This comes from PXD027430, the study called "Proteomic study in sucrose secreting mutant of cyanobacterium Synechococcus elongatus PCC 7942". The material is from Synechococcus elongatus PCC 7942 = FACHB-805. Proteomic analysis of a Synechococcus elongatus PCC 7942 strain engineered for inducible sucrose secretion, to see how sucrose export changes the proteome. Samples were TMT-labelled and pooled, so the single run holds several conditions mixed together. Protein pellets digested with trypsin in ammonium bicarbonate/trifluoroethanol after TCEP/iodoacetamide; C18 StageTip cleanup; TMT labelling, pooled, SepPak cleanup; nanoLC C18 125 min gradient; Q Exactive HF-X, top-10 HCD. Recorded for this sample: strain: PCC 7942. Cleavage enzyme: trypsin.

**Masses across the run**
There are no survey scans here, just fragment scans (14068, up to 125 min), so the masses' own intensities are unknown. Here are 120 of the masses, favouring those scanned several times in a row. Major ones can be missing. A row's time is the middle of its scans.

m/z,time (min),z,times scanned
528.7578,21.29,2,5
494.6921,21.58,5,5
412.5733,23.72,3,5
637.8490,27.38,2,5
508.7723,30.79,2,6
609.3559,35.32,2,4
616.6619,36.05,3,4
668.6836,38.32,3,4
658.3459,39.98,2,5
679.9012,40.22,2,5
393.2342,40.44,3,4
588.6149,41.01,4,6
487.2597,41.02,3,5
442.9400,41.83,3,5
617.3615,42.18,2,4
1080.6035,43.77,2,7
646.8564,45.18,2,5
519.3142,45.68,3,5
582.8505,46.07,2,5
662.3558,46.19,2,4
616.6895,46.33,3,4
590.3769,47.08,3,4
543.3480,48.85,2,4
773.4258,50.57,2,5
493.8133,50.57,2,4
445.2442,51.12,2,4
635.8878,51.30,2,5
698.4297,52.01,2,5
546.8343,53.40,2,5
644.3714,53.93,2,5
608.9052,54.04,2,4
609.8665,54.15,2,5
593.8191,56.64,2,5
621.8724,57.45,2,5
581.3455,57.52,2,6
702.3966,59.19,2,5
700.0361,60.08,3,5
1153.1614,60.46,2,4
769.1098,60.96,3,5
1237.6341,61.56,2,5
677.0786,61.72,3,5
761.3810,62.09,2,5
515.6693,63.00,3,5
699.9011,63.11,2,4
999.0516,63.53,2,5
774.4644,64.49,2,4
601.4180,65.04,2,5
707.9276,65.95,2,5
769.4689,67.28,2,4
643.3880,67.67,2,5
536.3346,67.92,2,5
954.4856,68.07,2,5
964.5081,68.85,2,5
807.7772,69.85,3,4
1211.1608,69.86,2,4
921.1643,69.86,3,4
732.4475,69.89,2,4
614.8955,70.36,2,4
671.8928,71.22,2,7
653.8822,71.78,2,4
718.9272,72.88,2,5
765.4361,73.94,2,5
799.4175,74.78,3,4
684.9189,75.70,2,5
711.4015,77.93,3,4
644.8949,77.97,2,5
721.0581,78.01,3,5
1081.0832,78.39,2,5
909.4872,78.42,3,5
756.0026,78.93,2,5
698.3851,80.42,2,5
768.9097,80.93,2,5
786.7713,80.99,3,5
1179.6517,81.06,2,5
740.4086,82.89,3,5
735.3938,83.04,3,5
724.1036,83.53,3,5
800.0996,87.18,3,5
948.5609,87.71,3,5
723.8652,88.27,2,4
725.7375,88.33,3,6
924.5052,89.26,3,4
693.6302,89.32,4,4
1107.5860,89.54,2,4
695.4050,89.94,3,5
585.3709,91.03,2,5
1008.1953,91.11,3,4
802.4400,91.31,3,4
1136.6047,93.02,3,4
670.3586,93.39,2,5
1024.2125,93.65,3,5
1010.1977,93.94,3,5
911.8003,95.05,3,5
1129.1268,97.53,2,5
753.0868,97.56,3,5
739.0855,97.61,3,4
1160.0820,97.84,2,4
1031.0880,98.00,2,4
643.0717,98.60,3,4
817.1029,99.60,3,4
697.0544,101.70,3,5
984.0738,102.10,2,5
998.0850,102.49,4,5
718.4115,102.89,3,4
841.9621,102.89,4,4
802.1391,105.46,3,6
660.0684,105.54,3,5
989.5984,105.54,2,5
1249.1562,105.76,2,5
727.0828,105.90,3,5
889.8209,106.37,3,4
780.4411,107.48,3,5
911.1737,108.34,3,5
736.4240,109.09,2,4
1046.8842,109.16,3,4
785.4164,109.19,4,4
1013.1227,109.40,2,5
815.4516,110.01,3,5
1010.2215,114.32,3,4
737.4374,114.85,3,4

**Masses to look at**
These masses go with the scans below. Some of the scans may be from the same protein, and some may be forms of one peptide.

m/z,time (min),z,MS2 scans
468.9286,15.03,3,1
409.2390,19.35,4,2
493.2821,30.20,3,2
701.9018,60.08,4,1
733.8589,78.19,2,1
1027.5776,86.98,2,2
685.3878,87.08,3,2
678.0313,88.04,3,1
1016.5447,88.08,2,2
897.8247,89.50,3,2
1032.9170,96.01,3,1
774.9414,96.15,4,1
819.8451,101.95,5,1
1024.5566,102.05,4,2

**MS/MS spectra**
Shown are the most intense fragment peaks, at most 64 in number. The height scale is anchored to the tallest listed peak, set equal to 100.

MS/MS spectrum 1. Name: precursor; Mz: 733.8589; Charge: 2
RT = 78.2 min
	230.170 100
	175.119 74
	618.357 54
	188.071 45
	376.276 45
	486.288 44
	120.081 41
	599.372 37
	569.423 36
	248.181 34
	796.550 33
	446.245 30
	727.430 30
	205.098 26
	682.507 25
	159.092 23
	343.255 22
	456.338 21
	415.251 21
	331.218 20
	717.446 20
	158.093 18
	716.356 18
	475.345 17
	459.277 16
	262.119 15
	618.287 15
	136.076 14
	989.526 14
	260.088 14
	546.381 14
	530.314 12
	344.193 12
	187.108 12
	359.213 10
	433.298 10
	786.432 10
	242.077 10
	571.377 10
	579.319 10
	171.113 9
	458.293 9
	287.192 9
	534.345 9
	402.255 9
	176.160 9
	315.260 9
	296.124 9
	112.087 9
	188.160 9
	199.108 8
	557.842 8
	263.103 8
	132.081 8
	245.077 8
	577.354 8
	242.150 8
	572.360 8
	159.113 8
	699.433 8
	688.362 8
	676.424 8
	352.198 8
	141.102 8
Proposed peptide: [TMT6plex]-GQALQFDESGW
Est. probability: 99%
Protein: Dihydroorotase, multifunctional complex type (Synpcc7942_0488, Q31QZ9)
Identified fragments:
	230.170 100 <whole tag>
	175.119 74 <unknown>
	618.357 54 <unknown>
	188.071 45 <unknown>
	376.276 45 <unknown>
	486.288 44 <b3>
	120.081 41 <imm F>
	599.372 37 <b4>
	569.423 36 <unknown>
	248.181 34 <unknown>
	796.550 33 <unknown>
	446.245 30 <unknown>
	727.430 30 <b5>
	205.098 26 <y1>
	682.507 25 <unknown>
	159.092 23 <imm W>
	343.255 22 <unknown>
	456.338 21 <unknown>
	415.251 21 <b2>
	331.218 20 <unknown>
	717.446 20 <unknown>
	158.093 18 <unknown>
	716.356 18 <unknown>
	475.345 17 <unknown>
	459.277 16 <unknown>
	262.119 15 <y2>
	618.287 15 <unknown>
	136.076 14 <unknown>
	989.526 14 <b7>
	260.088 14 <unknown>
	546.381 14 <unknown>
	530.314 12 <unknown>
	344.193 12 <unknown>
	187.108 12 <unknown>
	359.213 10 <unknown>
	433.298 10 <unknown>
	786.432 10 <unknown>
	242.077 10 <unknown>
	571.377 10 <a4>
	579.319 10 <unknown>
	171.113 9 <unknown>
	458.293 9 <a3>
	287.192 9 <b1>
	534.345 9 <unknown>
	402.255 9 <unknown>
	176.160 9 <unknown>
	315.260 9 <unknown>
	296.124 9 <unknown>
	112.087 9 <unknown>
	188.160 9 <unknown>
	199.108 8 <unknown>
	557.842 8 <unknown>
	263.103 8 <unknown>
	132.081 8 <unknown>
	245.077 8 <unknown>
	577.354 8 <unknown>
	242.150 8 <unknown>
	572.360 8 <unknown>
	159.113 8 <unknown>
	699.433 8 <a5>
	688.362 8 <unknown>
	676.424 8 <unknown>
	352.198 8 <unknown>
	141.102 8 <unknown>

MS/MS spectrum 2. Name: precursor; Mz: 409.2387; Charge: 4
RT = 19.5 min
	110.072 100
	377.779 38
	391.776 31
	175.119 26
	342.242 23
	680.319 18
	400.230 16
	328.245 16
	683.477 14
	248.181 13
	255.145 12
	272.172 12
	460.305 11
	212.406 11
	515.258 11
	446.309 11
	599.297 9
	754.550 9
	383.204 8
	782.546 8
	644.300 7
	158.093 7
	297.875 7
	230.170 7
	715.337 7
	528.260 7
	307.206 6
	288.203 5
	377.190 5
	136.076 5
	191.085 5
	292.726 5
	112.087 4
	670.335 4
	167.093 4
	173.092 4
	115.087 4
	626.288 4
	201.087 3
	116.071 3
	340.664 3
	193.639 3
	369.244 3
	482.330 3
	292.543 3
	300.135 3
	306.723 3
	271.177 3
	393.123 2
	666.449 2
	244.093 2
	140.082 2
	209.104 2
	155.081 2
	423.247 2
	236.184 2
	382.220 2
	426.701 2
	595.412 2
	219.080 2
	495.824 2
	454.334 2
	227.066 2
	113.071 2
Proposed peptide: [TMT6plex]-RLIAVHAEDQPR
Est. probability: 99%
Protein: Dihydroorotase, multifunctional complex type (Synpcc7942_0488, Q31QZ9)
Identified fragments:
	110.072 100 <imm H>
	377.779 38 <unknown>
	391.776 31 <b5^2+>
	175.119 26 <y1>
	342.242 23 <b4^2+>
	680.319 18 <unknown>
	400.230 16 <y3>
	328.245 16 <unknown>
	683.477 14 <b4>
	248.181 13 <unknown>
	255.145 12 <y2-NH3>
	272.172 12 <y2>
	460.305 11 <b6^2+>
	212.406 11 <unknown>
	515.258 11 <y4>
	446.309 11 <unknown>
	599.297 9 <unknown>
	754.550 9 <a5>
	383.204 8 <y3-NH3>
	782.546 8 <b5>
	644.300 7 <y5>
	158.093 7 <y1-NH3>
	297.875 7 <unknown>
	230.170 7 <whole tag>
	715.337 7 <y6>
	528.260 7 <unknown>
	307.206 6 <b6^3+>
	288.203 5 <unknown>
	377.190 5 <unknown>
	136.076 5 <unknown>
	191.085 5 <unknown>
	292.726 5 <unknown>
	112.087 4 <imm R-NH3>
	670.335 4 <unknown>
	167.093 4 <unknown>
	173.092 4 <internal-AE-CO>
	115.087 4 <unknown>
	626.288 4 <y5-H2O>
	201.087 3 <internal-AE>
	116.071 3 <unknown>
	340.664 3 <unknown>
	193.639 3 <b1^2+>
	369.244 3 <unknown>
	482.330 3 <b2-NH3>
	292.543 3 <unknown>
	300.135 3 <unknown>
	306.723 3 <b3^2+>
	271.177 3 <unknown>
	393.123 2 <unknown>
	666.449 2 <b4-NH3>
	244.093 2 <internal-DQ>
	140.082 2 <unknown>
	209.104 2 <internal-HA>
	155.081 2 <unknown>
	423.247 2 <unknown>
	236.184 2 <unknown>
	382.220 2 <y3-H2O>
	426.701 2 <y7^2+>
	595.412 2 <b3-NH3>
	219.080 2 <unknown>
	495.824 2 <b7^2+>
	454.334 2 <unknown>
	227.066 2 <unknown>
	113.071 2 <unknown>

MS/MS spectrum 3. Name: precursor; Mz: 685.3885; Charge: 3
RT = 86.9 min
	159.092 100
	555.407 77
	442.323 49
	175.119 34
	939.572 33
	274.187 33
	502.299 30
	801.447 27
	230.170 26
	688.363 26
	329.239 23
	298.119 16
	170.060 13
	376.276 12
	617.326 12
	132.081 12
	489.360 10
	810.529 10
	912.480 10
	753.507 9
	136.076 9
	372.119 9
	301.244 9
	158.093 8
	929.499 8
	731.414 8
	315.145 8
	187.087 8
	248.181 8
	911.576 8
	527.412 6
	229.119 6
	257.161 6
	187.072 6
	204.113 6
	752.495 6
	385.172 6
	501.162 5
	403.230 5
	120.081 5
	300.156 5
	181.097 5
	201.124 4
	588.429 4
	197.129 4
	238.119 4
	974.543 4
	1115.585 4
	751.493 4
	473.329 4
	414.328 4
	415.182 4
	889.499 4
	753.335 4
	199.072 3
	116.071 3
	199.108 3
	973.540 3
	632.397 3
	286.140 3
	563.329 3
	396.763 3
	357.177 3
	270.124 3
Proposed peptide: [TMT6plex]-VLLPTGEWQLADVEVR
Est. probability: 99%
Protein: Dihydroorotase, multifunctional complex type (Synpcc7942_0488, Q31QZ9)
Identified fragments:
	159.092 100 <imm W>
	555.407 77 <b3>
	442.323 49 <b2>
	175.119 34 <y1>
	939.572 33 <b7>
	274.187 33 <y2>
	502.299 30 <y4>
	801.447 27 <y7>
	230.170 26 <whole tag>
	688.363 26 <y6>
	329.239 23 <b1>
	298.119 16 <unknown>
	170.060 13 <unknown>
	376.276 12 <unknown>
	617.326 12 <y5>
	132.081 12 <unknown>
	489.360 10 <unknown>
	810.529 10 <b6>
	912.480 10 <y8-NH3>
	753.507 9 <b5>
	136.076 9 <unknown>
	372.119 9 <unknown>
	301.244 9 <a1>
	158.093 8 <y1-NH3>
	929.499 8 <y8>
	731.414 8 <unknown>
	315.145 8 <internal-WQ>
	187.087 8 <unknown>
	248.181 8 <unknown>
	911.576 8 <a7>
	527.412 6 <a3>
	229.119 6 <internal-VE>
	257.161 6 <y2-NH3>
	187.072 6 <internal-GE>
	204.113 6 <unknown>
	752.495 6 <unknown>
	385.172 6 <internal-PTGE>
	501.162 5 <unknown>
	403.230 5 <y3>
	120.081 5 <unknown>
	300.156 5 <internal-LAD>
	181.097 5 <internal-PT-H2O>
	201.124 4 <internal-VE-CO>
	588.429 4 <unknown>
	197.129 4 <unknown>
	238.119 4 <unknown>
	974.543 4 <unknown>
	1115.585 4 <y9>
	751.493 4 <unknown>
	473.329 4 <unknown>
	414.328 4 <a2>
	415.182 4 <internal-ADVE>
	889.499 4 <unknown>
	753.335 4 <unknown>
	199.072 3 <unknown>
	116.071 3 <unknown>
	199.108 3 <internal-PT>
	973.540 3 <unknown>
	632.397 3 <unknown>
	286.140 3 <internal-ADV>
	563.329 3 <unknown>
	396.763 3 <unknown>
	357.177 3 <unknown>
	270.124 3 <unknown>

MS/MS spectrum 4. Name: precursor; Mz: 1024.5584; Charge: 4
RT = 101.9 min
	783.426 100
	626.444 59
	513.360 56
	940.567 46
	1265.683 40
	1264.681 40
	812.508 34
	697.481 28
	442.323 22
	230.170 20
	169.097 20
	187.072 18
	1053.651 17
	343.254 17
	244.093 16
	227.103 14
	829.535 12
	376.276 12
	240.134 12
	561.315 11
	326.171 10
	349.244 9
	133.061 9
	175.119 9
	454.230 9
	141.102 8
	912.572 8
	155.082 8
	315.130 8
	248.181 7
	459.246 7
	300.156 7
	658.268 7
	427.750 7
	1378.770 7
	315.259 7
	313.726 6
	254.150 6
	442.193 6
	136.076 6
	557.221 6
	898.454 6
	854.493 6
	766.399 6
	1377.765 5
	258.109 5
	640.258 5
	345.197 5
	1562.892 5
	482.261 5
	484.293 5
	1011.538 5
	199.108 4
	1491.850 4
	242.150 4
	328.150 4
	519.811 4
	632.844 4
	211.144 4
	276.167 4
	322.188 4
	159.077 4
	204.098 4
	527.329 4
Proposed peptide: [TMT6plex]-IVAIADQLPAASDDTPEVQAEGLALLPGVIDPQVHFR
Est. probability: 90%
Protein: Dihydroorotase, multifunctional complex type (Synpcc7942_0488, Q31QZ9)
Identified fragments:
	783.426 100 <y6>
	626.444 59 <b4>
	513.360 56 <b3>
	940.567 46 <b7>
	1265.683 40 <y11 M+1>
	1264.681 40 <y11>
	812.508 34 <b6>
	697.481 28 <b5>
	442.323 22 <b2>
	230.170 20 <whole tag>
	169.097 20 <internal-PA>
	187.072 18 <internal-AD>
	1053.651 17 <b8>
	343.254 17 <b1>
	244.093 16 <internal-DQ>
	227.103 14 <internal-PE>
	829.535 12 <unknown>
	376.276 12 <unknown>
	240.134 12 <internal-PAA>
	561.315 11 <unknown>
	326.171 10 <internal-PEV>
	349.244 9 <unknown>
	133.061 9 <unknown>
	175.119 9 <y1>
	454.230 9 <internal-DQLP>
	141.102 8 <internal-PA-CO>
	912.572 8 <a7>
	155.082 8 <internal-PG>
	315.130 8 <internal-ADQ>
	248.181 7 <unknown>
	459.246 7 <y3>
	300.156 7 <y7^3+>
	658.268 7 <unknown>
	427.750 7 <unknown>
	1378.770 7 <y12 M+1>
	315.259 7 <a1>
	313.726 6 <unknown>
	254.150 6 <internal-PGV>
	442.193 6 <internal-PAASD>
	136.076 6 <unknown>
	557.221 6 <internal-PAASDD>
	898.454 6 <y7>
	854.493 6 <unknown>
	766.399 6 <y6-NH3>
	1377.765 5 <y12>
	258.109 5 <internal-AEG>
	640.258 5 <unknown>
	345.197 5 <unknown>
	1562.892 5 <unknown>
	482.261 5 <internal-PGVID>
	484.293 5 <unknown>
	1011.538 5 <y8>
	199.108 4 <internal-TP>
	1491.850 4 <unknown>
	242.150 4 <internal-QL>
	328.150 4 <internal-TPE>
	519.811 4 <unknown>
	632.844 4 <y11^2+>
	211.144 4 <internal-LP>
	276.167 4 <unknown>
	322.188 4 <y2>
	159.077 4 <internal-AS>
	204.098 4 <unknown>
	527.329 4 <unknown>

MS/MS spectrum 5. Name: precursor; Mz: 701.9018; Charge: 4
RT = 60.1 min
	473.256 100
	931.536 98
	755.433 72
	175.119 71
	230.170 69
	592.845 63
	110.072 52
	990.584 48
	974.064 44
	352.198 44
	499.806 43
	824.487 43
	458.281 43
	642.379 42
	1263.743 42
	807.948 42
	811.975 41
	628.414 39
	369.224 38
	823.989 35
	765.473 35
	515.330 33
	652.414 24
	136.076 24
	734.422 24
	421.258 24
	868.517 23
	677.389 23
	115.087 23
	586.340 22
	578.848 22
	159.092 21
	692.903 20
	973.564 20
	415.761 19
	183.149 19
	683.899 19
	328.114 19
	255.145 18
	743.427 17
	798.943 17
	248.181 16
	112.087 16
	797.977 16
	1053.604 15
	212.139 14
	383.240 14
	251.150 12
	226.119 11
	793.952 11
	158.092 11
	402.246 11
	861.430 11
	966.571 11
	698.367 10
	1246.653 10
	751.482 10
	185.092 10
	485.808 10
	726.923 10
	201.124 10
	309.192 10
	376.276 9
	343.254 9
Proposed peptide: [TMT6plex]-QDK[TMT6plex]PAWVTTEVTPQHLLLNR
Est. probability: 99%
Protein: Dihydroorotase, multifunctional complex type (Synpcc7942_0488, Q31QZ9)
Identified fragments:
	473.256 100 <b2>
	931.536 98 <unknown>
	755.433 72 <unknown>
	175.119 71 <y1>
	230.170 69 <whole tag>
	592.845 63 <b6^2+>
	110.072 52 <imm H>
	990.584 48 <y8>
	974.064 44 <unknown>
	352.198 44 <unknown>
	499.806 43 <b5^2+>
	824.487 43 <unknown>
	458.281 43 <unknown>
	642.379 42 <b7^2+>
	1263.743 42 <unknown>
	807.948 42 <b10^2+>
	811.975 41 <unknown>
	628.414 39 <y5>
	369.224 38 <unknown>
	823.989 35 <unknown>
	765.473 35 <y6>
	515.330 33 <y4>
	652.414 24 <unknown>
	136.076 24 <unknown>
	734.422 24 <b9-H2O^2+>
	421.258 24 <unknown>
	868.517 23 <unknown>
	677.389 23 <unknown>
	115.087 23 <unknown>
	586.340 22 <unknown>
	578.848 22 <unknown>
	159.092 21 <imm W>
	692.903 20 <b8^2+>
	973.564 20 <y8-NH3>
	415.761 19 <b3^2+>
	183.149 19 <unknown>
	683.899 19 <b8-H2O^2+>
	328.114 19 <unknown>
	255.145 18 <unknown>
	743.427 17 <b9^2+>
	798.943 17 <b10-H2O^2+>
	248.181 16 <unknown>
	112.087 16 <imm R-NH3>
	797.977 16 <unknown>
	1053.604 15 <unknown>
	212.139 14 <unknown>
	383.240 14 <y6^2+>
	251.150 12 <internal-HL>
	226.119 11 <internal-PQ>
	793.952 11 <unknown>
	158.092 11 <y1-NH3>
	402.246 11 <y3>
	861.430 11 <unknown>
	966.571 11 <unknown>
	698.367 10 <unknown>
	1246.653 10 <unknown>
	751.482 10 <unknown>
	185.092 10 <unknown>
	485.808 10 <unknown>
	726.923 10 <unknown>
	201.124 10 <internal-VT>
	309.192 10 <unknown>
	376.276 9 <unknown>
	343.254 9 <unknown>
Probably co-isolated: [TMT6plex]-LDQVRPISSQVGLLPPR/3 at m/z 702.09, with 369.22: y3, 458.28: b2, 586.34: b3, 652.41: y6, 751.48: y7, 966.57: y9, 1053.60: y10, 1263.74: y12

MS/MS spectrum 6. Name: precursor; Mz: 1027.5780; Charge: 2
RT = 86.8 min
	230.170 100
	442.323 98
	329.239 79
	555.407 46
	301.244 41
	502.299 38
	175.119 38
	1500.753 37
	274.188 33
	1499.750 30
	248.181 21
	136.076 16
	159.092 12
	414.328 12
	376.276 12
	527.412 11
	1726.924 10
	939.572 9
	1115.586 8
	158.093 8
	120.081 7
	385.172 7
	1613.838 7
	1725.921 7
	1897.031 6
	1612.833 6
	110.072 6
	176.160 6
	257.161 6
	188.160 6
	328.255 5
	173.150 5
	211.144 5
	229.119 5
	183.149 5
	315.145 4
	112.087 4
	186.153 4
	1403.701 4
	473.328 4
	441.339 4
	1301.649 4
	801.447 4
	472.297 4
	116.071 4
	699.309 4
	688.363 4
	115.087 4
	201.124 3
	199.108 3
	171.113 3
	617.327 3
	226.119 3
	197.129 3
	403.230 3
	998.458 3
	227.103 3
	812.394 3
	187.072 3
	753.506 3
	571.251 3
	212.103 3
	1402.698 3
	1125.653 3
Same neutral mass as scan 3, in a different charge state and at about the same time. The peaks in common include that scan's y1, y2, y3, y4, y5, y6, y7 and y9.
Proposed peptide: [TMT6plex]-VLLPTGEWQLADVEVR
Est. probability: 99%
Protein: Dihydroorotase, multifunctional complex type (Synpcc7942_0488, Q31QZ9)
Identified fragments:
	230.170 100 <whole tag>
	442.323 98 <b2>
	329.239 79 <b1>
	555.407 46 <b3>
	301.244 41 <a1>
	502.299 38 <y4>
	175.119 38 <y1>
	1500.753 37 <y13 M+1>
	274.188 33 <y2>
	1499.750 30 <y13>
	248.181 21 <unknown>
	136.076 16 <unknown>
	159.092 12 <imm W>
	414.328 12 <a2>
	376.276 12 <unknown>
	527.412 11 <a3>
	1726.924 10 <y15 M+1>
	939.572 9 <b7>
	1115.586 8 <y9>
	158.093 8 <y1-NH3>
	120.081 7 <unknown>
	385.172 7 <internal-PTGE>
	1613.838 7 <y14 M+1>
	1725.921 7 <y15>
	1897.031 6 <unknown>
	1612.833 6 <y14>
	110.072 6 <unknown>
	176.160 6 <unknown>
	257.161 6 <y2-NH3>
	188.160 6 <unknown>
	328.255 5 <unknown>
	173.150 5 <unknown>
	211.144 5 <internal-LP>
	229.119 5 <internal-VE>
	183.149 5 <internal-LP-CO>
	315.145 4 <internal-WQ>
	112.087 4 <imm R-NH3>
	186.153 4 <unknown>
	1403.701 4 <y12 M+1>
	473.328 4 <unknown>
	441.339 4 <unknown>
	1301.649 4 <y11>
	801.447 4 <y7>
	472.297 4 <unknown>
	116.071 4 <unknown>
	699.309 4 <internal-PTGEWQ>
	688.363 4 <y6>
	115.087 4 <unknown>
	201.124 3 <internal-VE-CO>
	199.108 3 <internal-PT>
	171.113 3 <internal-PT-CO>
	617.327 3 <y5>
	226.119 3 <unknown>
	197.129 3 <unknown>
	403.230 3 <y3>
	998.458 3 <unknown>
	227.103 3 <unknown>
	812.394 3 <unknown>
	187.072 3 <internal-GE>
	753.506 3 <b5>
	571.251 3 <internal-PTGEW>
	212.103 3 <unknown>
	1402.698 3 <y12>
	1125.653 3 <b8>

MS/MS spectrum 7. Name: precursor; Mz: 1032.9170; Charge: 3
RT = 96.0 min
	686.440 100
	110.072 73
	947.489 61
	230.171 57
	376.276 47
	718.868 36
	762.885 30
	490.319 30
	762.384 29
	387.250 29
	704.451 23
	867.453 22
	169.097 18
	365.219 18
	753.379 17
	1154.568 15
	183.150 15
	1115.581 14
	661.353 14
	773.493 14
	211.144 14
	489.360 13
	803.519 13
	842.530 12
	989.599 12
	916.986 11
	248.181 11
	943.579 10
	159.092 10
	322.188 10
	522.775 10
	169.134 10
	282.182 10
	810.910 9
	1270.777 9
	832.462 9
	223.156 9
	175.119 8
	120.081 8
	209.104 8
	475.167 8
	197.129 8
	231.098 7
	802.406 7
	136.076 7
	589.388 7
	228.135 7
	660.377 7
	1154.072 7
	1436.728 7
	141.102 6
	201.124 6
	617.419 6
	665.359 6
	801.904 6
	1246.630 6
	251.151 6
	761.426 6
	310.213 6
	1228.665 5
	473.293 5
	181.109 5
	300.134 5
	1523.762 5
Proposed peptide: [TMT6plex]-SLTETADPAITVVQGNPALWVSQLK[TMT6plex]
Est. probability: 99%
Protein: Uncharacterized protein SEN0031 (SEN0031, Q8GJL0)
Identified fragments:
	686.440 100 <y4-H2O>
	110.072 73 <unknown>
	947.489 61 <b7>
	230.171 57 <whole tag>
	376.276 47 <y1>
	718.868 36 <unknown>
	762.885 30 <unknown>
	490.319 30 <unknown>
	762.384 29 <unknown>
	387.250 29 <unknown>
	704.451 23 <y4>
	867.453 22 <unknown>
	169.097 18 <unknown>
	365.219 18 <unknown>
	753.379 17 <unknown>
	1154.568 15 <unknown>
	183.150 15 <unknown>
	1115.581 14 <b9>
	661.353 14 <unknown>
	773.493 14 <unknown>
	211.144 14 <unknown>
	489.360 13 <y2>
	803.519 13 <y5>
	842.530 12 <unknown>
	989.599 12 <y6>
	916.986 11 <unknown>
	248.181 11 <unknown>
	943.579 10 <unknown>
	159.092 10 <imm W>
	322.188 10 <unknown>
	522.775 10 <unknown>
	169.134 10 <unknown>
	282.182 10 <internal-PAI>
	810.910 9 <unknown>
	1270.777 9 <y9>
	832.462 9 <b6>
	223.156 9 <unknown>
	175.119 8 <unknown>
	120.081 8 <unknown>
	209.104 8 <unknown>
	475.167 8 <unknown>
	197.129 8 <unknown>
	231.098 7 <unknown>
	802.406 7 <unknown>
	136.076 7 <unknown>
	589.388 7 <unknown>
	228.135 7 <unknown>
	660.377 7 <b4>
	1154.072 7 <unknown>
	1436.728 7 <unknown>
	141.102 6 <unknown>
	201.124 6 <unknown>
	617.419 6 <y3>
	665.359 6 <unknown>
	801.904 6 <unknown>
	1246.630 6 <unknown>
	251.151 6 <unknown>
	761.426 6 <b5>
	310.213 6 <unknown>
	1228.665 5 <b10>
	473.293 5 <unknown>
	181.109 5 <unknown>
	300.134 5 <unknown>
	1523.762 5 <unknown>
Probably co-isolated: [TMT6plex]-K[TMT6plex]ADGTSSTDDSPIVTEEDIAHIVASWTGVPVNK[TMT6plex]/4 at m/z 1032.55, with 490.32: y2, 589.39: y3, 773.49: b3, 842.53: y6, 943.58: y7, 1436.73: b10, 1523.76: b11

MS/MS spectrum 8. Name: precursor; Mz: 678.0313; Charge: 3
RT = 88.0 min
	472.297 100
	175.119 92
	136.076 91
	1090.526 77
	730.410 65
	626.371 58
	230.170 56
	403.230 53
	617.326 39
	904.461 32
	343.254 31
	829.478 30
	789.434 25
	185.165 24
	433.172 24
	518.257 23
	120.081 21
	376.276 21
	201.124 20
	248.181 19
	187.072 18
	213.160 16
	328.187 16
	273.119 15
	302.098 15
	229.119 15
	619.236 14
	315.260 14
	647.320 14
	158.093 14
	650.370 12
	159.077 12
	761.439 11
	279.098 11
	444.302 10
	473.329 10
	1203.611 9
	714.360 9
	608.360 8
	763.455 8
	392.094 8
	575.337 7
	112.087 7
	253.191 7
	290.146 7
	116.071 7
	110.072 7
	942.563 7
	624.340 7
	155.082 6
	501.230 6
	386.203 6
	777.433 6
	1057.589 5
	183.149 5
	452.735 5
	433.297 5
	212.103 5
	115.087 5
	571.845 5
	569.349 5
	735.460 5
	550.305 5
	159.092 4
Proposed peptide: [TMT6plex]-IEPGYDADLVLVDLDR
Est. probability: 99%
Protein: Dihydroorotase, multifunctional complex type (Synpcc7942_0488, Q31QZ9)
Identified fragments:
	472.297 100 <b2>
	175.119 92 <y1>
	136.076 91 <imm Y>
	1090.526 77 <b8>
	730.410 65 <y6>
	626.371 58 <b4>
	230.170 56 <whole tag>
	403.230 53 <y3>
	617.326 39 <y5>
	904.461 32 <b6>
	343.254 31 <b1>
	829.478 30 <y7>
	789.434 25 <b5>
	185.165 24 <internal-LV-CO>
	433.172 24 <internal-PGYD>
	518.257 23 <y4>
	120.081 21 <unknown>
	376.276 21 <unknown>
	201.124 20 <internal-DL-CO>
	248.181 19 <unknown>
	187.072 18 <internal-DA>
	213.160 16 <internal-LV>
	328.187 16 <internal-DLV>
	273.119 15 <y2-NH3>
	302.098 15 <internal-DAD>
	229.119 15 <internal-DL>
	619.236 14 <internal-PGYDAD>
	315.260 14 <a1>
	647.320 14 <unknown>
	158.093 14 <y1-NH3>
	650.370 12 <unknown>
	159.077 12 <internal-DA-CO>
	761.439 11 <a5>
	279.098 11 <internal-YD>
	444.302 10 <a2>
	473.329 10 <unknown>
	1203.611 9 <b9>
	714.360 9 <unknown>
	608.360 8 <b4-H2O>
	763.455 8 <unknown>
	392.094 8 <unknown>
	575.337 7 <unknown>
	112.087 7 <imm R-NH3>
	253.191 7 <unknown>
	290.146 7 <y2>
	116.071 7 <unknown>
	110.072 7 <unknown>
	942.563 7 <y8>
	624.340 7 <unknown>
	155.082 6 <internal-PG>
	501.230 6 <y4-NH3>
	386.203 6 <y3-NH3>
	777.433 6 <unknown>
	1057.589 5 <y9>
	183.149 5 <unknown>
	452.735 5 <unknown>
	433.297 5 <unknown>
	212.103 5 <unknown>
	115.087 5 <unknown>
	571.845 5 <unknown>
	569.349 5 <b3>
	735.460 5 <unknown>
	550.305 5 <unknown>
	159.092 4 <unknown>

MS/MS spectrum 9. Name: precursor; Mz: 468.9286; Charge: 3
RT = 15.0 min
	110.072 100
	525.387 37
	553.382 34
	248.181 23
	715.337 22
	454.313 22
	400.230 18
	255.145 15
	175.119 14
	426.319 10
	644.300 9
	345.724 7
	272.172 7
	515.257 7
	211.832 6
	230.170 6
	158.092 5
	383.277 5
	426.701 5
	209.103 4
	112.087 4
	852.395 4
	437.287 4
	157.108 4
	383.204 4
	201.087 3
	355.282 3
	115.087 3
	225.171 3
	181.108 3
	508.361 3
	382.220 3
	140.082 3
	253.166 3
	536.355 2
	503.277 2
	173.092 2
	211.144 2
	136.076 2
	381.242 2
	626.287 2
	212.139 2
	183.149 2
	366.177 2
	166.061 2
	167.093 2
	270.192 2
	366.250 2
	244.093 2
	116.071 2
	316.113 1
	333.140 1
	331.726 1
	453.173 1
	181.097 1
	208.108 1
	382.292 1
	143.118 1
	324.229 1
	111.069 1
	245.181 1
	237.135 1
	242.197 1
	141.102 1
Relative to scan 2, the neutral mass is about 229.16 Da lighter. Recurring here: that scan's y1, y2, y3, y4, y5, y6 and y7^2+. Moved by the same mass, divided by the ion's charge: that scan's b4 to 454.31, b5 to 553.38, b6^2+ to 345.72, b7^2+ to 381.24.
Proposed peptide: RLIAVHAEDQPR
Est. probability: 99%
Protein: Dihydroorotase, multifunctional complex type (Synpcc7942_0488, Q31QZ9)
Identified fragments:
	110.072 100 <imm H>
	525.387 37 <a5>
	553.382 34 <b5>
	248.181 23 <unknown>
	715.337 22 <y6>
	454.313 22 <b4>
	400.230 18 <y3>
	255.145 15 <y2-NH3>
	175.119 14 <y1>
	426.319 10 <a4>
	644.300 9 <y5>
	345.724 7 <b6^2+>
	272.172 7 <y2>
	515.257 7 <y4>
	211.832 6 <unknown>
	230.170 6 <unknown>
	158.092 5 <y1-NH3>
	383.277 5 <b3>
	426.701 5 <y7^2+>
	209.103 4 <internal-HA>
	112.087 4 <imm R-NH3>
	852.395 4 <y7>
	437.287 4 <b4-NH3>
	157.108 4 <y1-H2O>
	383.204 4 <y3-NH3>
	201.087 3 <internal-AE>
	355.282 3 <a3>
	115.087 3 <unknown>
	225.171 3 <unknown>
	181.108 3 <internal-HA-CO>
	508.361 3 <unknown>
	382.220 3 <y3-H2O>
	140.082 3 <unknown>
	253.166 3 <b2-NH3>
	536.355 2 <b5-NH3>
	503.277 2 <b9^2+>
	173.092 2 <internal-AE-CO>
	211.144 2 <unknown>
	136.076 2 <unknown>
	381.242 2 <b7^2+>
	626.287 2 <y5-H2O>
	212.139 2 <unknown>
	183.149 2 <unknown>
	366.177 2 <unknown>
	166.061 2 <unknown>
	167.093 2 <unknown>
	270.192 2 <b2>
	366.250 2 <b3-NH3>
	244.093 2 <internal-DQ>
	116.071 2 <unknown>
	316.113 1 <internal-AED>
	333.140 1 <unknown>
	331.726 1 <unknown>
	453.173 1 <internal-HAED>
	181.097 1 <unknown>
	208.108 1 <unknown>
	382.292 1 <unknown>
	143.118 1 <unknown>
	324.229 1 <unknown>
	111.069 1 <unknown>
	245.181 1 <unknown>
	237.135 1 <internal-VH>
	242.197 1 <a2>
	141.102 1 <unknown>

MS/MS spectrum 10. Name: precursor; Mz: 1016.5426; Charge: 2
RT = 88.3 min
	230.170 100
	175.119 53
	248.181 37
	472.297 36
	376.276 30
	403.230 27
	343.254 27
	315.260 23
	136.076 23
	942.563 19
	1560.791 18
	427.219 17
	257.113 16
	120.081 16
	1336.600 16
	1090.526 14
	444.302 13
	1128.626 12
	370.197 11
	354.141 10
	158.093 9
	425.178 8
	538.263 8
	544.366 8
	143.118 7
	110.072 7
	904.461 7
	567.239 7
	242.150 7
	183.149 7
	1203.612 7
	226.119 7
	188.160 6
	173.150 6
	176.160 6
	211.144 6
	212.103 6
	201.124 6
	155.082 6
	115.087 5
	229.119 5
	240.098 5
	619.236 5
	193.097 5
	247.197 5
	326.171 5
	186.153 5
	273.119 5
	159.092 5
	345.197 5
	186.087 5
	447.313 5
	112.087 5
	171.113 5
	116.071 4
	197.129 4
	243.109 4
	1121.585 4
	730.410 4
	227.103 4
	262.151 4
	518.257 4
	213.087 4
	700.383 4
Same neutral mass as scan 8, in a different charge state and at about the same time. The peaks in common include scan 8's b6, b8, b9, y1, y3, y4, y6 and y8.
Proposed peptide: [TMT6plex]-IEPGYDADLVLVDLDR
Est. probability: 99%
Protein: Dihydroorotase, multifunctional complex type (Synpcc7942_0488, Q31QZ9)
Identified fragments:
	230.170 100 <whole tag>
	175.119 53 <y1>
	248.181 37 <unknown>
	472.297 36 <b2>
	376.276 30 <unknown>
	403.230 27 <y3>
	343.254 27 <b1>
	315.260 23 <a1>
	136.076 23 <imm Y>
	942.563 19 <y8>
	1560.791 18 <y14>
	427.219 17 <unknown>
	257.113 16 <unknown>
	120.081 16 <unknown>
	1336.600 16 <unknown>
	1090.526 14 <b8>
	444.302 13 <a2>
	1128.626 12 <y10>
	370.197 11 <unknown>
	354.141 10 <unknown>
	158.093 9 <y1-NH3>
	425.178 8 <unknown>
	538.263 8 <unknown>
	544.366 8 <unknown>
	143.118 7 <unknown>
	110.072 7 <unknown>
	904.461 7 <b6>
	567.239 7 <unknown>
	242.150 7 <unknown>
	183.149 7 <unknown>
	1203.612 7 <b9>
	226.119 7 <unknown>
	188.160 6 <unknown>
	173.150 6 <unknown>
	176.160 6 <unknown>
	211.144 6 <unknown>
	212.103 6 <unknown>
	201.124 6 <unknown>
	155.082 6 <unknown>
	115.087 5 <unknown>
	229.119 5 <unknown>
	240.098 5 <unknown>
	619.236 5 <internal-PGYDAD>
	193.097 5 <unknown>
	247.197 5 <unknown>
	326.171 5 <unknown>
	186.153 5 <unknown>
	273.119 5 <y2-NH3>
	159.092 5 <unknown>
	345.197 5 <unknown>
	186.087 5 <unknown>
	447.313 5 <unknown>
	112.087 5 <imm R-NH3>
	171.113 5 <unknown>
	116.071 4 <unknown>
	197.129 4 <unknown>
	243.109 4 <unknown>
	1121.585 4 <unknown>
	730.410 4 <y6>
	227.103 4 <unknown>
	262.151 4 <unknown>
	518.257 4 <y4>
	213.087 4 <unknown>
	700.383 4 <unknown>

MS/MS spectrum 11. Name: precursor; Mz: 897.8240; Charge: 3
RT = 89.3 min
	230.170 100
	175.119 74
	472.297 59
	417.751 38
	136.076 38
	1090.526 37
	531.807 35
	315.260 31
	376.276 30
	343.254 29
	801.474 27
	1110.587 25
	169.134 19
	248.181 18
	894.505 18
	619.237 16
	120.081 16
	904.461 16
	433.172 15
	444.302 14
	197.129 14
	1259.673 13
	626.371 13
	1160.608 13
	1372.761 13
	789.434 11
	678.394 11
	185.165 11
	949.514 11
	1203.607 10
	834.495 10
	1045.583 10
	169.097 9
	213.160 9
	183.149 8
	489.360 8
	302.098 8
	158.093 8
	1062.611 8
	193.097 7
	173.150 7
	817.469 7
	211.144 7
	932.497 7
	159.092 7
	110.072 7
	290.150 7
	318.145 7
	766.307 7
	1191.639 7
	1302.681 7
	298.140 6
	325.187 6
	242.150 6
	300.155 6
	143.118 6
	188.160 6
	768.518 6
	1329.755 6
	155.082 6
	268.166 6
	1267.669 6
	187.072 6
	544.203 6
Compared with scan 8, this peptide measures about 659.38 Da heavier. Shared peaks include scan 8's b1, b2, b4, b5, b6, b8, b9 and y1. Moved by the same mass: scan 8's y2 to 949.51 (y7 here), y3 to 1062.61 (y8 here).
Proposed peptide: [TMT6plex]-IEPGYDADLVLVDLDRYQLVR
Est. probability: 99%
Protein: Dihydroorotase, multifunctional complex type (Synpcc7942_0488, Q31QZ9)
Identified fragments:
	230.170 100 <whole tag>
	175.119 74 <y1>
	472.297 59 <b2>
	417.751 38 <y6^2+>
	136.076 38 <imm Y>
	1090.526 37 <b8>
	531.807 35 <y8^2+>
	315.260 31 <a1>
	376.276 30 <unknown>
	343.254 29 <b1>
	801.474 27 <y13^2+>
	1110.587 25 <y19^2+>
	169.134 19 <unknown>
	248.181 18 <unknown>
	894.505 18 <y15^2+>
	619.237 16 <internal-PGYDAD>
	120.081 16 <unknown>
	904.461 16 <b6>
	433.172 15 <internal-PGYD>
	444.302 14 <a2>
	197.129 14 <unknown>
	1259.673 13 <y10-NH3>
	626.371 13 <b4>
	1160.608 13 <y9-NH3>
	1372.761 13 <y11-NH3>
	789.434 11 <b5>
	678.394 11 <y5>
	185.165 11 <internal-LV-CO>
	949.514 11 <y7>
	1203.607 10 <b9>
	834.495 10 <y6>
	1045.583 10 <y8-NH3>
	169.097 9 <unknown>
	213.160 9 <internal-LV>
	183.149 8 <unknown>
	489.360 8 <unknown>
	302.098 8 <internal-DAD>
	158.093 8 <y1-NH3>
	1062.611 8 <y8>
	193.097 7 <unknown>
	173.150 7 <unknown>
	817.469 7 <y6-NH3>
	211.144 7 <unknown>
	932.497 7 <y7-NH3>
	159.092 7 <unknown>
	110.072 7 <unknown>
	290.150 7 <unknown>
	318.145 7 <internal-PGY>
	766.307 7 <unknown>
	1191.639 7 <unknown>
	1302.681 7 <b10>
	298.140 6 <unknown>
	325.187 6 <unknown>
	242.150 6 <internal-QL>
	300.155 6 <internal-ADL>
	143.118 6 <unknown>
	188.160 6 <unknown>
	768.518 6 <unknown>
	1329.755 6 <unknown>
	155.082 6 <internal-PG>
	268.166 6 <unknown>
	1267.669 6 <unknown>
	187.072 6 <internal-DA>
	544.203 6 <unknown>

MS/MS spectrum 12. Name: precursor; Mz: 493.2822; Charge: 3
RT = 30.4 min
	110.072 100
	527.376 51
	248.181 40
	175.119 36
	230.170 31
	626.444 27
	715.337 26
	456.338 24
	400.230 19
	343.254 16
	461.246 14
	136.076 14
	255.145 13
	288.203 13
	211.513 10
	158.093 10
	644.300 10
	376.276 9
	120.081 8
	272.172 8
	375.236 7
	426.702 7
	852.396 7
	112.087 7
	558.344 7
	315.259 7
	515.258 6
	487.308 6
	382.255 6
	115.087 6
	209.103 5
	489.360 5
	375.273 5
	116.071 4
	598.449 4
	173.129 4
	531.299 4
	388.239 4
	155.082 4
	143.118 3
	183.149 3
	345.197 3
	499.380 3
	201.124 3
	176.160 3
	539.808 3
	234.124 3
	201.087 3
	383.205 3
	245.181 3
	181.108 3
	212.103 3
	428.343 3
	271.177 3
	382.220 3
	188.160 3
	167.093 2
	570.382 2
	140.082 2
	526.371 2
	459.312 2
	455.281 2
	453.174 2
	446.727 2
Relative to scan 9, this peptide measures about 73.06 Da heavier. Shared peaks include that scan's y1, y2, y3, y4, y5, y6, y7 and y7^2+. Shifted by that mass, divided by the ion's charge: that scan's b2 to 343.25 (b1 here), b3 to 456.34 (b2 here), b4 to 527.38 (b3 here), b5 to 626.44 (b4 here), b6^2+ to 382.26 (b5^2+ here).
Proposed peptide: [TMT6plex]-LIAVHAEDQPR
Est. probability: 99%
Protein: Dihydroorotase, multifunctional complex type (Synpcc7942_0488, Q31QZ9)
Identified fragments:
	110.072 100 <imm H>
	527.376 51 <b3>
	248.181 40 <unknown>
	175.119 36 <y1>
	230.170 31 <whole tag>
	626.444 27 <b4>
	715.337 26 <y6>
	456.338 24 <b2>
	400.230 19 <y3>
	343.254 16 <b1>
	461.246 14 <unknown>
	136.076 14 <unknown>
	255.145 13 <y2-NH3>
	288.203 13 <unknown>
	211.513 10 <unknown>
	158.093 10 <y1-NH3>
	644.300 10 <y5>
	376.276 9 <unknown>
	120.081 8 <unknown>
	272.172 8 <y2>
	375.236 7 <unknown>
	426.702 7 <y7^2+>
	852.396 7 <y7>
	112.087 7 <imm R-NH3>
	558.344 7 <unknown>
	315.259 7 <a1>
	515.258 6 <y4>
	487.308 6 <unknown>
	382.255 6 <b5^2+>
	115.087 6 <unknown>
	209.103 5 <internal-HA>
	489.360 5 <unknown>
	375.273 5 <unknown>
	116.071 4 <unknown>
	598.449 4 <a4>
	173.129 4 <unknown>
	531.299 4 <unknown>
	388.239 4 <unknown>
	155.082 4 <unknown>
	143.118 3 <unknown>
	183.149 3 <unknown>
	345.197 3 <unknown>
	499.380 3 <a3>
	201.124 3 <unknown>
	176.160 3 <unknown>
	539.808 3 <b8^2+>
	234.124 3 <unknown>
	201.087 3 <internal-AE>
	383.205 3 <y3-NH3>
	245.181 3 <unknown>
	181.108 3 <internal-HA-CO>
	212.103 3 <unknown>
	428.343 3 <a2>
	271.177 3 <unknown>
	382.220 3 <y3-H2O>
	188.160 3 <unknown>
	167.093 2 <unknown>
	570.382 2 <unknown>
	140.082 2 <unknown>
	526.371 2 <unknown>
	459.312 2 <unknown>
	455.281 2 <unknown>
	453.174 2 <internal-HAED>
	446.727 2 <unknown>

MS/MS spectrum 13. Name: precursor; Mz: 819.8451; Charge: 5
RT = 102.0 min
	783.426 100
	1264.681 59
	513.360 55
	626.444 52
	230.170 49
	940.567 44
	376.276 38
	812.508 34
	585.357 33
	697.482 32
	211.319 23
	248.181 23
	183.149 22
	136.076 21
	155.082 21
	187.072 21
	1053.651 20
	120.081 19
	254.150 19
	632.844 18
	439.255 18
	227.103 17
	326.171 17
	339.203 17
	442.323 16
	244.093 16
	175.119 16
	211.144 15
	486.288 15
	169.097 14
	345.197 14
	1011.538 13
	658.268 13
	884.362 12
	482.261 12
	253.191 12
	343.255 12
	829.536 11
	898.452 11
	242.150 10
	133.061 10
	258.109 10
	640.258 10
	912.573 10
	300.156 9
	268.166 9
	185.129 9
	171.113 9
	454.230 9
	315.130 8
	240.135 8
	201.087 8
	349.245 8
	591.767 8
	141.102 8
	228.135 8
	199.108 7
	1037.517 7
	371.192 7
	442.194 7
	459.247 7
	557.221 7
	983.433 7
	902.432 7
The same neutral mass as scan 4, in a different charge state and at about the same time. Shared peaks include that scan's y1, y3, y6, y7, y7^3+, y8, y11 and y11^2+.
Proposed peptide: [TMT6plex]-IVAIADQLPAASDDTPEVQAEGLALLPGVIDPQVHFR
Est. probability: 90%
Protein: Dihydroorotase, multifunctional complex type (Synpcc7942_0488, Q31QZ9)
Identified fragments:
	783.426 100 <y6>
	1264.681 59 <y11>
	513.360 55 <b3>
	626.444 52 <b4>
	230.170 49 <whole tag>
	940.567 44 <b7>
	376.276 38 <unknown>
	812.508 34 <b6>
	585.357 33 <unknown>
	697.482 32 <b5>
	211.319 23 <unknown>
	248.181 23 <unknown>
	183.149 22 <internal-LP-CO>
	136.076 21 <unknown>
	155.082 21 <internal-PG>
	187.072 21 <internal-AD>
	1053.651 20 <b8>
	120.081 19 <imm F>
	254.150 19 <internal-PGV>
	632.844 18 <y11^2+>
	439.255 18 <unknown>
	227.103 17 <internal-PE>
	326.171 17 <internal-PEV>
	339.203 17 <internal-QLP>
	442.323 16 <b2>
	244.093 16 <internal-DQ>
	175.119 16 <y1>
	211.144 15 <internal-LP>
	486.288 15 <unknown>
	169.097 14 <internal-PA>
	345.197 14 <unknown>
	1011.538 13 <y8>
	658.268 13 <unknown>
	884.362 12 <unknown>
	482.261 12 <internal-PGVID>
	253.191 12 <unknown>
	343.255 12 <b1>
	829.536 11 <unknown>
	898.452 11 <y7>
	242.150 10 <internal-QL>
	133.061 10 <unknown>
	258.109 10 <internal-AEG>
	640.258 10 <unknown>
	912.573 10 <a7>
	300.156 9 <y7^3+>
	268.166 9 <internal-LPG>
	185.129 9 <internal-AI>
	171.113 9 <internal-VA>
	454.230 9 <internal-DQLP>
	315.130 8 <internal-ADQ>
	240.135 8 <internal-PAA>
	201.087 8 <internal-AE>
	349.245 8 <unknown>
	591.767 8 <unknown>
	141.102 8 <internal-PA-CO>
	228.135 8 <internal-VQ>
	199.108 7 <internal-TP>
	1037.517 7 <unknown>
	371.192 7 <internal-AIAD>
	442.194 7 <internal-PAASD>
	459.247 7 <y3>
	557.221 7 <internal-PAASDD>
	983.433 7 <unknown>
	902.432 7 <unknown>

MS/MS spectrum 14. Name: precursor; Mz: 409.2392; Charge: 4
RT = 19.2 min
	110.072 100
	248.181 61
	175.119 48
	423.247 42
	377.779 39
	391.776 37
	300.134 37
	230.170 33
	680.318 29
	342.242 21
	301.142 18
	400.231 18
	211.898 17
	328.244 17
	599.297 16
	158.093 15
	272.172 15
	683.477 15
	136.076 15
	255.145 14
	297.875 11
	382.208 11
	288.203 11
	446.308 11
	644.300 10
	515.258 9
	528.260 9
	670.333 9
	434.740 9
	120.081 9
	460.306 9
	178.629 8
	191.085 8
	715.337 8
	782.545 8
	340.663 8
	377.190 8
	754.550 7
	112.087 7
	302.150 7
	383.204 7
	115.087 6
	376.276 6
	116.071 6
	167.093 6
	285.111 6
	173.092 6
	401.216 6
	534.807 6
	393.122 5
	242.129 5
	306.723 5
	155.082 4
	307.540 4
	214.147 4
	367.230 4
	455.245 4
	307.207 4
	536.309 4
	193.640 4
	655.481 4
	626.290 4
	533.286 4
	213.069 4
Same precursor as scan 2 and at about the same time. Shared peaks include scan 2's b6^2+, b6^3+, y1, y2, y3, y4, y5 and y6.
Proposed peptide: [TMT6plex]-RLIAVHAEDQPR
Est. probability: 99%
Protein: Dihydroorotase, multifunctional complex type (Synpcc7942_0488, Q31QZ9)
Identified fragments:
	110.072 100 <imm H>
	248.181 61 <unknown>
	175.119 48 <y1>
	423.247 42 <unknown>
	377.779 39 <unknown>
	391.776 37 <b5^2+>
	300.134 37 <unknown>
	230.170 33 <whole tag>
	680.318 29 <unknown>
	342.242 21 <b4^2+>
	301.142 18 <unknown>
	400.231 18 <y3>
	211.898 17 <unknown>
	328.244 17 <unknown>
	599.297 16 <unknown>
	158.093 15 <y1-NH3>
	272.172 15 <y2>
	683.477 15 <b4>
	136.076 15 <unknown>
	255.145 14 <y2-NH3>
	297.875 11 <unknown>
	382.208 11 <unknown>
	288.203 11 <unknown>
	446.308 11 <unknown>
	644.300 10 <y5>
	515.258 9 <y4>
	528.260 9 <unknown>
	670.333 9 <unknown>
	434.740 9 <unknown>
	120.081 9 <unknown>
	460.306 9 <b6^2+>
	178.629 8 <unknown>
	191.085 8 <unknown>
	715.337 8 <y6>
	782.545 8 <b5>
	340.663 8 <unknown>
	377.190 8 <unknown>
	754.550 7 <a5>
	112.087 7 <imm R-NH3>
	302.150 7 <unknown>
	383.204 7 <y3-NH3>
	115.087 6 <unknown>
	376.276 6 <unknown>
	116.071 6 <unknown>
	167.093 6 <unknown>
	285.111 6 <unknown>
	173.092 6 <unknown>
	401.216 6 <unknown>
	534.807 6 <unknown>
	393.122 5 <unknown>
	242.129 5 <unknown>
	306.723 5 <b3^2+>
	155.082 4 <unknown>
	307.540 4 <b6^3+ M+1>
	214.147 4 <unknown>
	367.230 4 <unknown>
	455.245 4 <unknown>
	307.207 4 <b6^3+>
	536.309 4 <unknown>
	193.640 4 <b1^2+>
	655.481 4 <a4>
	626.290 4 <y5-H2O>
	533.286 4 <unknown>
	213.069 4 <unknown>

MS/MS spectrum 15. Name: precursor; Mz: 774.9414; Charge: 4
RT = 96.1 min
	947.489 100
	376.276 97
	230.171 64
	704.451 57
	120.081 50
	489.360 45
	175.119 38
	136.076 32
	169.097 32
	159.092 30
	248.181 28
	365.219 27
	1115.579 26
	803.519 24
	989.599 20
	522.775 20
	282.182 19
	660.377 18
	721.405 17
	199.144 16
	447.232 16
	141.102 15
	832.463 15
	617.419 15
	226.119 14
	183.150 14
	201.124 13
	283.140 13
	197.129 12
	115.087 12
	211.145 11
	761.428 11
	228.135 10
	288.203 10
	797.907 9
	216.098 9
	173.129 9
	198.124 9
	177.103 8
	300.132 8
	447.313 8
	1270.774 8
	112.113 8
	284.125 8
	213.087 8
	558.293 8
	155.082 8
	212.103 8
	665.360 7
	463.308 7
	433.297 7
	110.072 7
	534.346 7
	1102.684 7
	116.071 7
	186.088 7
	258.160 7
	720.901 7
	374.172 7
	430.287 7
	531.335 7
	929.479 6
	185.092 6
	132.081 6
Same neutral mass as scan 7, at another charge and at about the same time. Recurring here: that scan's b9, y1, y2, y3, y4, y5, y6 and y9.
Proposed peptide: [TMT6plex]-SLTETADPAITVVQGNPALWVSQLK[TMT6plex]
Est. probability: 99%
Protein: Uncharacterized protein SEN0031 (SEN0031, Q8GJL0)
Identified fragments:
	947.489 100 <b7>
	376.276 97 <y1>
	230.171 64 <whole tag>
	704.451 57 <y4>
	120.081 50 <unknown>
	489.360 45 <y2>
	175.119 38 <unknown>
	136.076 32 <unknown>
	169.097 32 <internal-PA>
	159.092 30 <imm W>
	248.181 28 <unknown>
	365.219 27 <unknown>
	1115.579 26 <b9>
	803.519 24 <y5>
	989.599 20 <y6>
	522.775 20 <unknown>
	282.182 19 <internal-PAI>
	660.377 18 <b4>
	721.405 17 <unknown>
	199.144 16 <internal-VV>
	447.232 16 <unknown>
	141.102 15 <internal-PA-CO>
	832.463 15 <b6>
	617.419 15 <y3>
	226.119 14 <unknown>
	183.150 14 <unknown>
	201.124 13 <internal-TV>
	283.140 13 <internal-NPA>
	197.129 12 <unknown>
	115.087 12 <unknown>
	211.145 11 <unknown>
	761.428 11 <b5>
	228.135 10 <internal-VQ>
	288.203 10 <unknown>
	797.907 9 <unknown>
	216.098 9 <internal-SQ>
	173.129 9 <internal-TV-CO>
	198.124 9 <unknown>
	177.103 8 <unknown>
	300.132 8 <internal-QGN>
	447.313 8 <unknown>
	1270.774 8 <y9>
	112.113 8 <unknown>
	284.125 8 <internal-ADP>
	213.087 8 <internal-DP>
	558.293 8 <unknown>
	155.082 8 <unknown>
	212.103 8 <internal-NP>
	665.360 7 <unknown>
	463.308 7 <unknown>
	433.297 7 <unknown>
	110.072 7 <unknown>
	534.346 7 <unknown>
	1102.684 7 <y7>
	116.071 7 <unknown>
	186.088 7 <internal-QG>
	258.160 7 <unknown>
	720.901 7 <unknown>
	374.172 7 <unknown>
	430.287 7 <b2>
	531.335 7 <b3>
	929.479 6 <b7-H2O>
	185.092 6 <internal-DP-CO>
	132.081 6 <unknown>

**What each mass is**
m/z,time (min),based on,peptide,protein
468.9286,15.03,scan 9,RLIAVHAEDQPR,"Dihydroorotase, multifunctional complex type (Q31QZ9)"
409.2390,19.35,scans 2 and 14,[TMT6plex]-RLIAVHAEDQPR,"Dihydroorotase, multifunctional complex type (Q31QZ9)"
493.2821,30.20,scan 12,[TMT6plex]-LIAVHAEDQPR,"Dihydroorotase, multifunctional complex type (Q31QZ9)"
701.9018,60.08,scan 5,[TMT6plex]-QDK[TMT6plex]PAWVTTEVTPQHLLLNR,"Dihydroorotase, multifunctional complex type (Q31QZ9)"
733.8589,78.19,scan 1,[TMT6plex]-GQALQFDESGW,"Dihydroorotase, multifunctional complex type (Q31QZ9)"
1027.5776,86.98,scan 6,[TMT6plex]-VLLPTGEWQLADVEVR,"Dihydroorotase, multifunctional complex type (Q31QZ9)"
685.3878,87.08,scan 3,[TMT6plex]-VLLPTGEWQLADVEVR,"Dihydroorotase, multifunctional complex type (Q31QZ9)"
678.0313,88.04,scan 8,[TMT6plex]-IEPGYDADLVLVDLDR,"Dihydroorotase, multifunctional complex type (Q31QZ9)"
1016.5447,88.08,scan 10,[TMT6plex]-IEPGYDADLVLVDLDR,"Dihydroorotase, multifunctional complex type (Q31QZ9)"
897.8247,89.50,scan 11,[TMT6plex]-IEPGYDADLVLVDLDRYQLVR,"Dihydroorotase, multifunctional complex type (Q31QZ9)"
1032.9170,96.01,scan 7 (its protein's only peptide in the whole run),[TMT6plex]-SLTETADPAITVVQGNPALWVSQLK[TMT6plex],Uncharacterized protein SEN0031 (Q8GJL0) (rests on one peptide)
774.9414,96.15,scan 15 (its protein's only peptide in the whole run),[TMT6plex]-SLTETADPAITVVQGNPALWVSQLK[TMT6plex],Uncharacterized protein SEN0031 (Q8GJL0) (rests on one peptide)
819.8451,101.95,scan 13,[TMT6plex]-IVAIADQLPAASDDTPEVQAEGLALLPGVIDPQVHFR,"Dihydroorotase, multifunctional complex type (Q31QZ9)"
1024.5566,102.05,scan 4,[TMT6plex]-IVAIADQLPAASDDTPEVQAEGLALLPGVIDPQVHFR,"Dihydroorotase, multifunctional complex type (Q31QZ9)"

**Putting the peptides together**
- Scans 1, 2, 3, 4, 5, 6, 8, 9, 10, 11, 12, 13 and 14: 8 peptides of Dihydroorotase, multifunctional complex type (Synpcc7942_0488, Q31QZ9). These scans cover residues 11-26, 30-66, 173-184, 245-264, 368-388 and 432-442 of its 442 residues.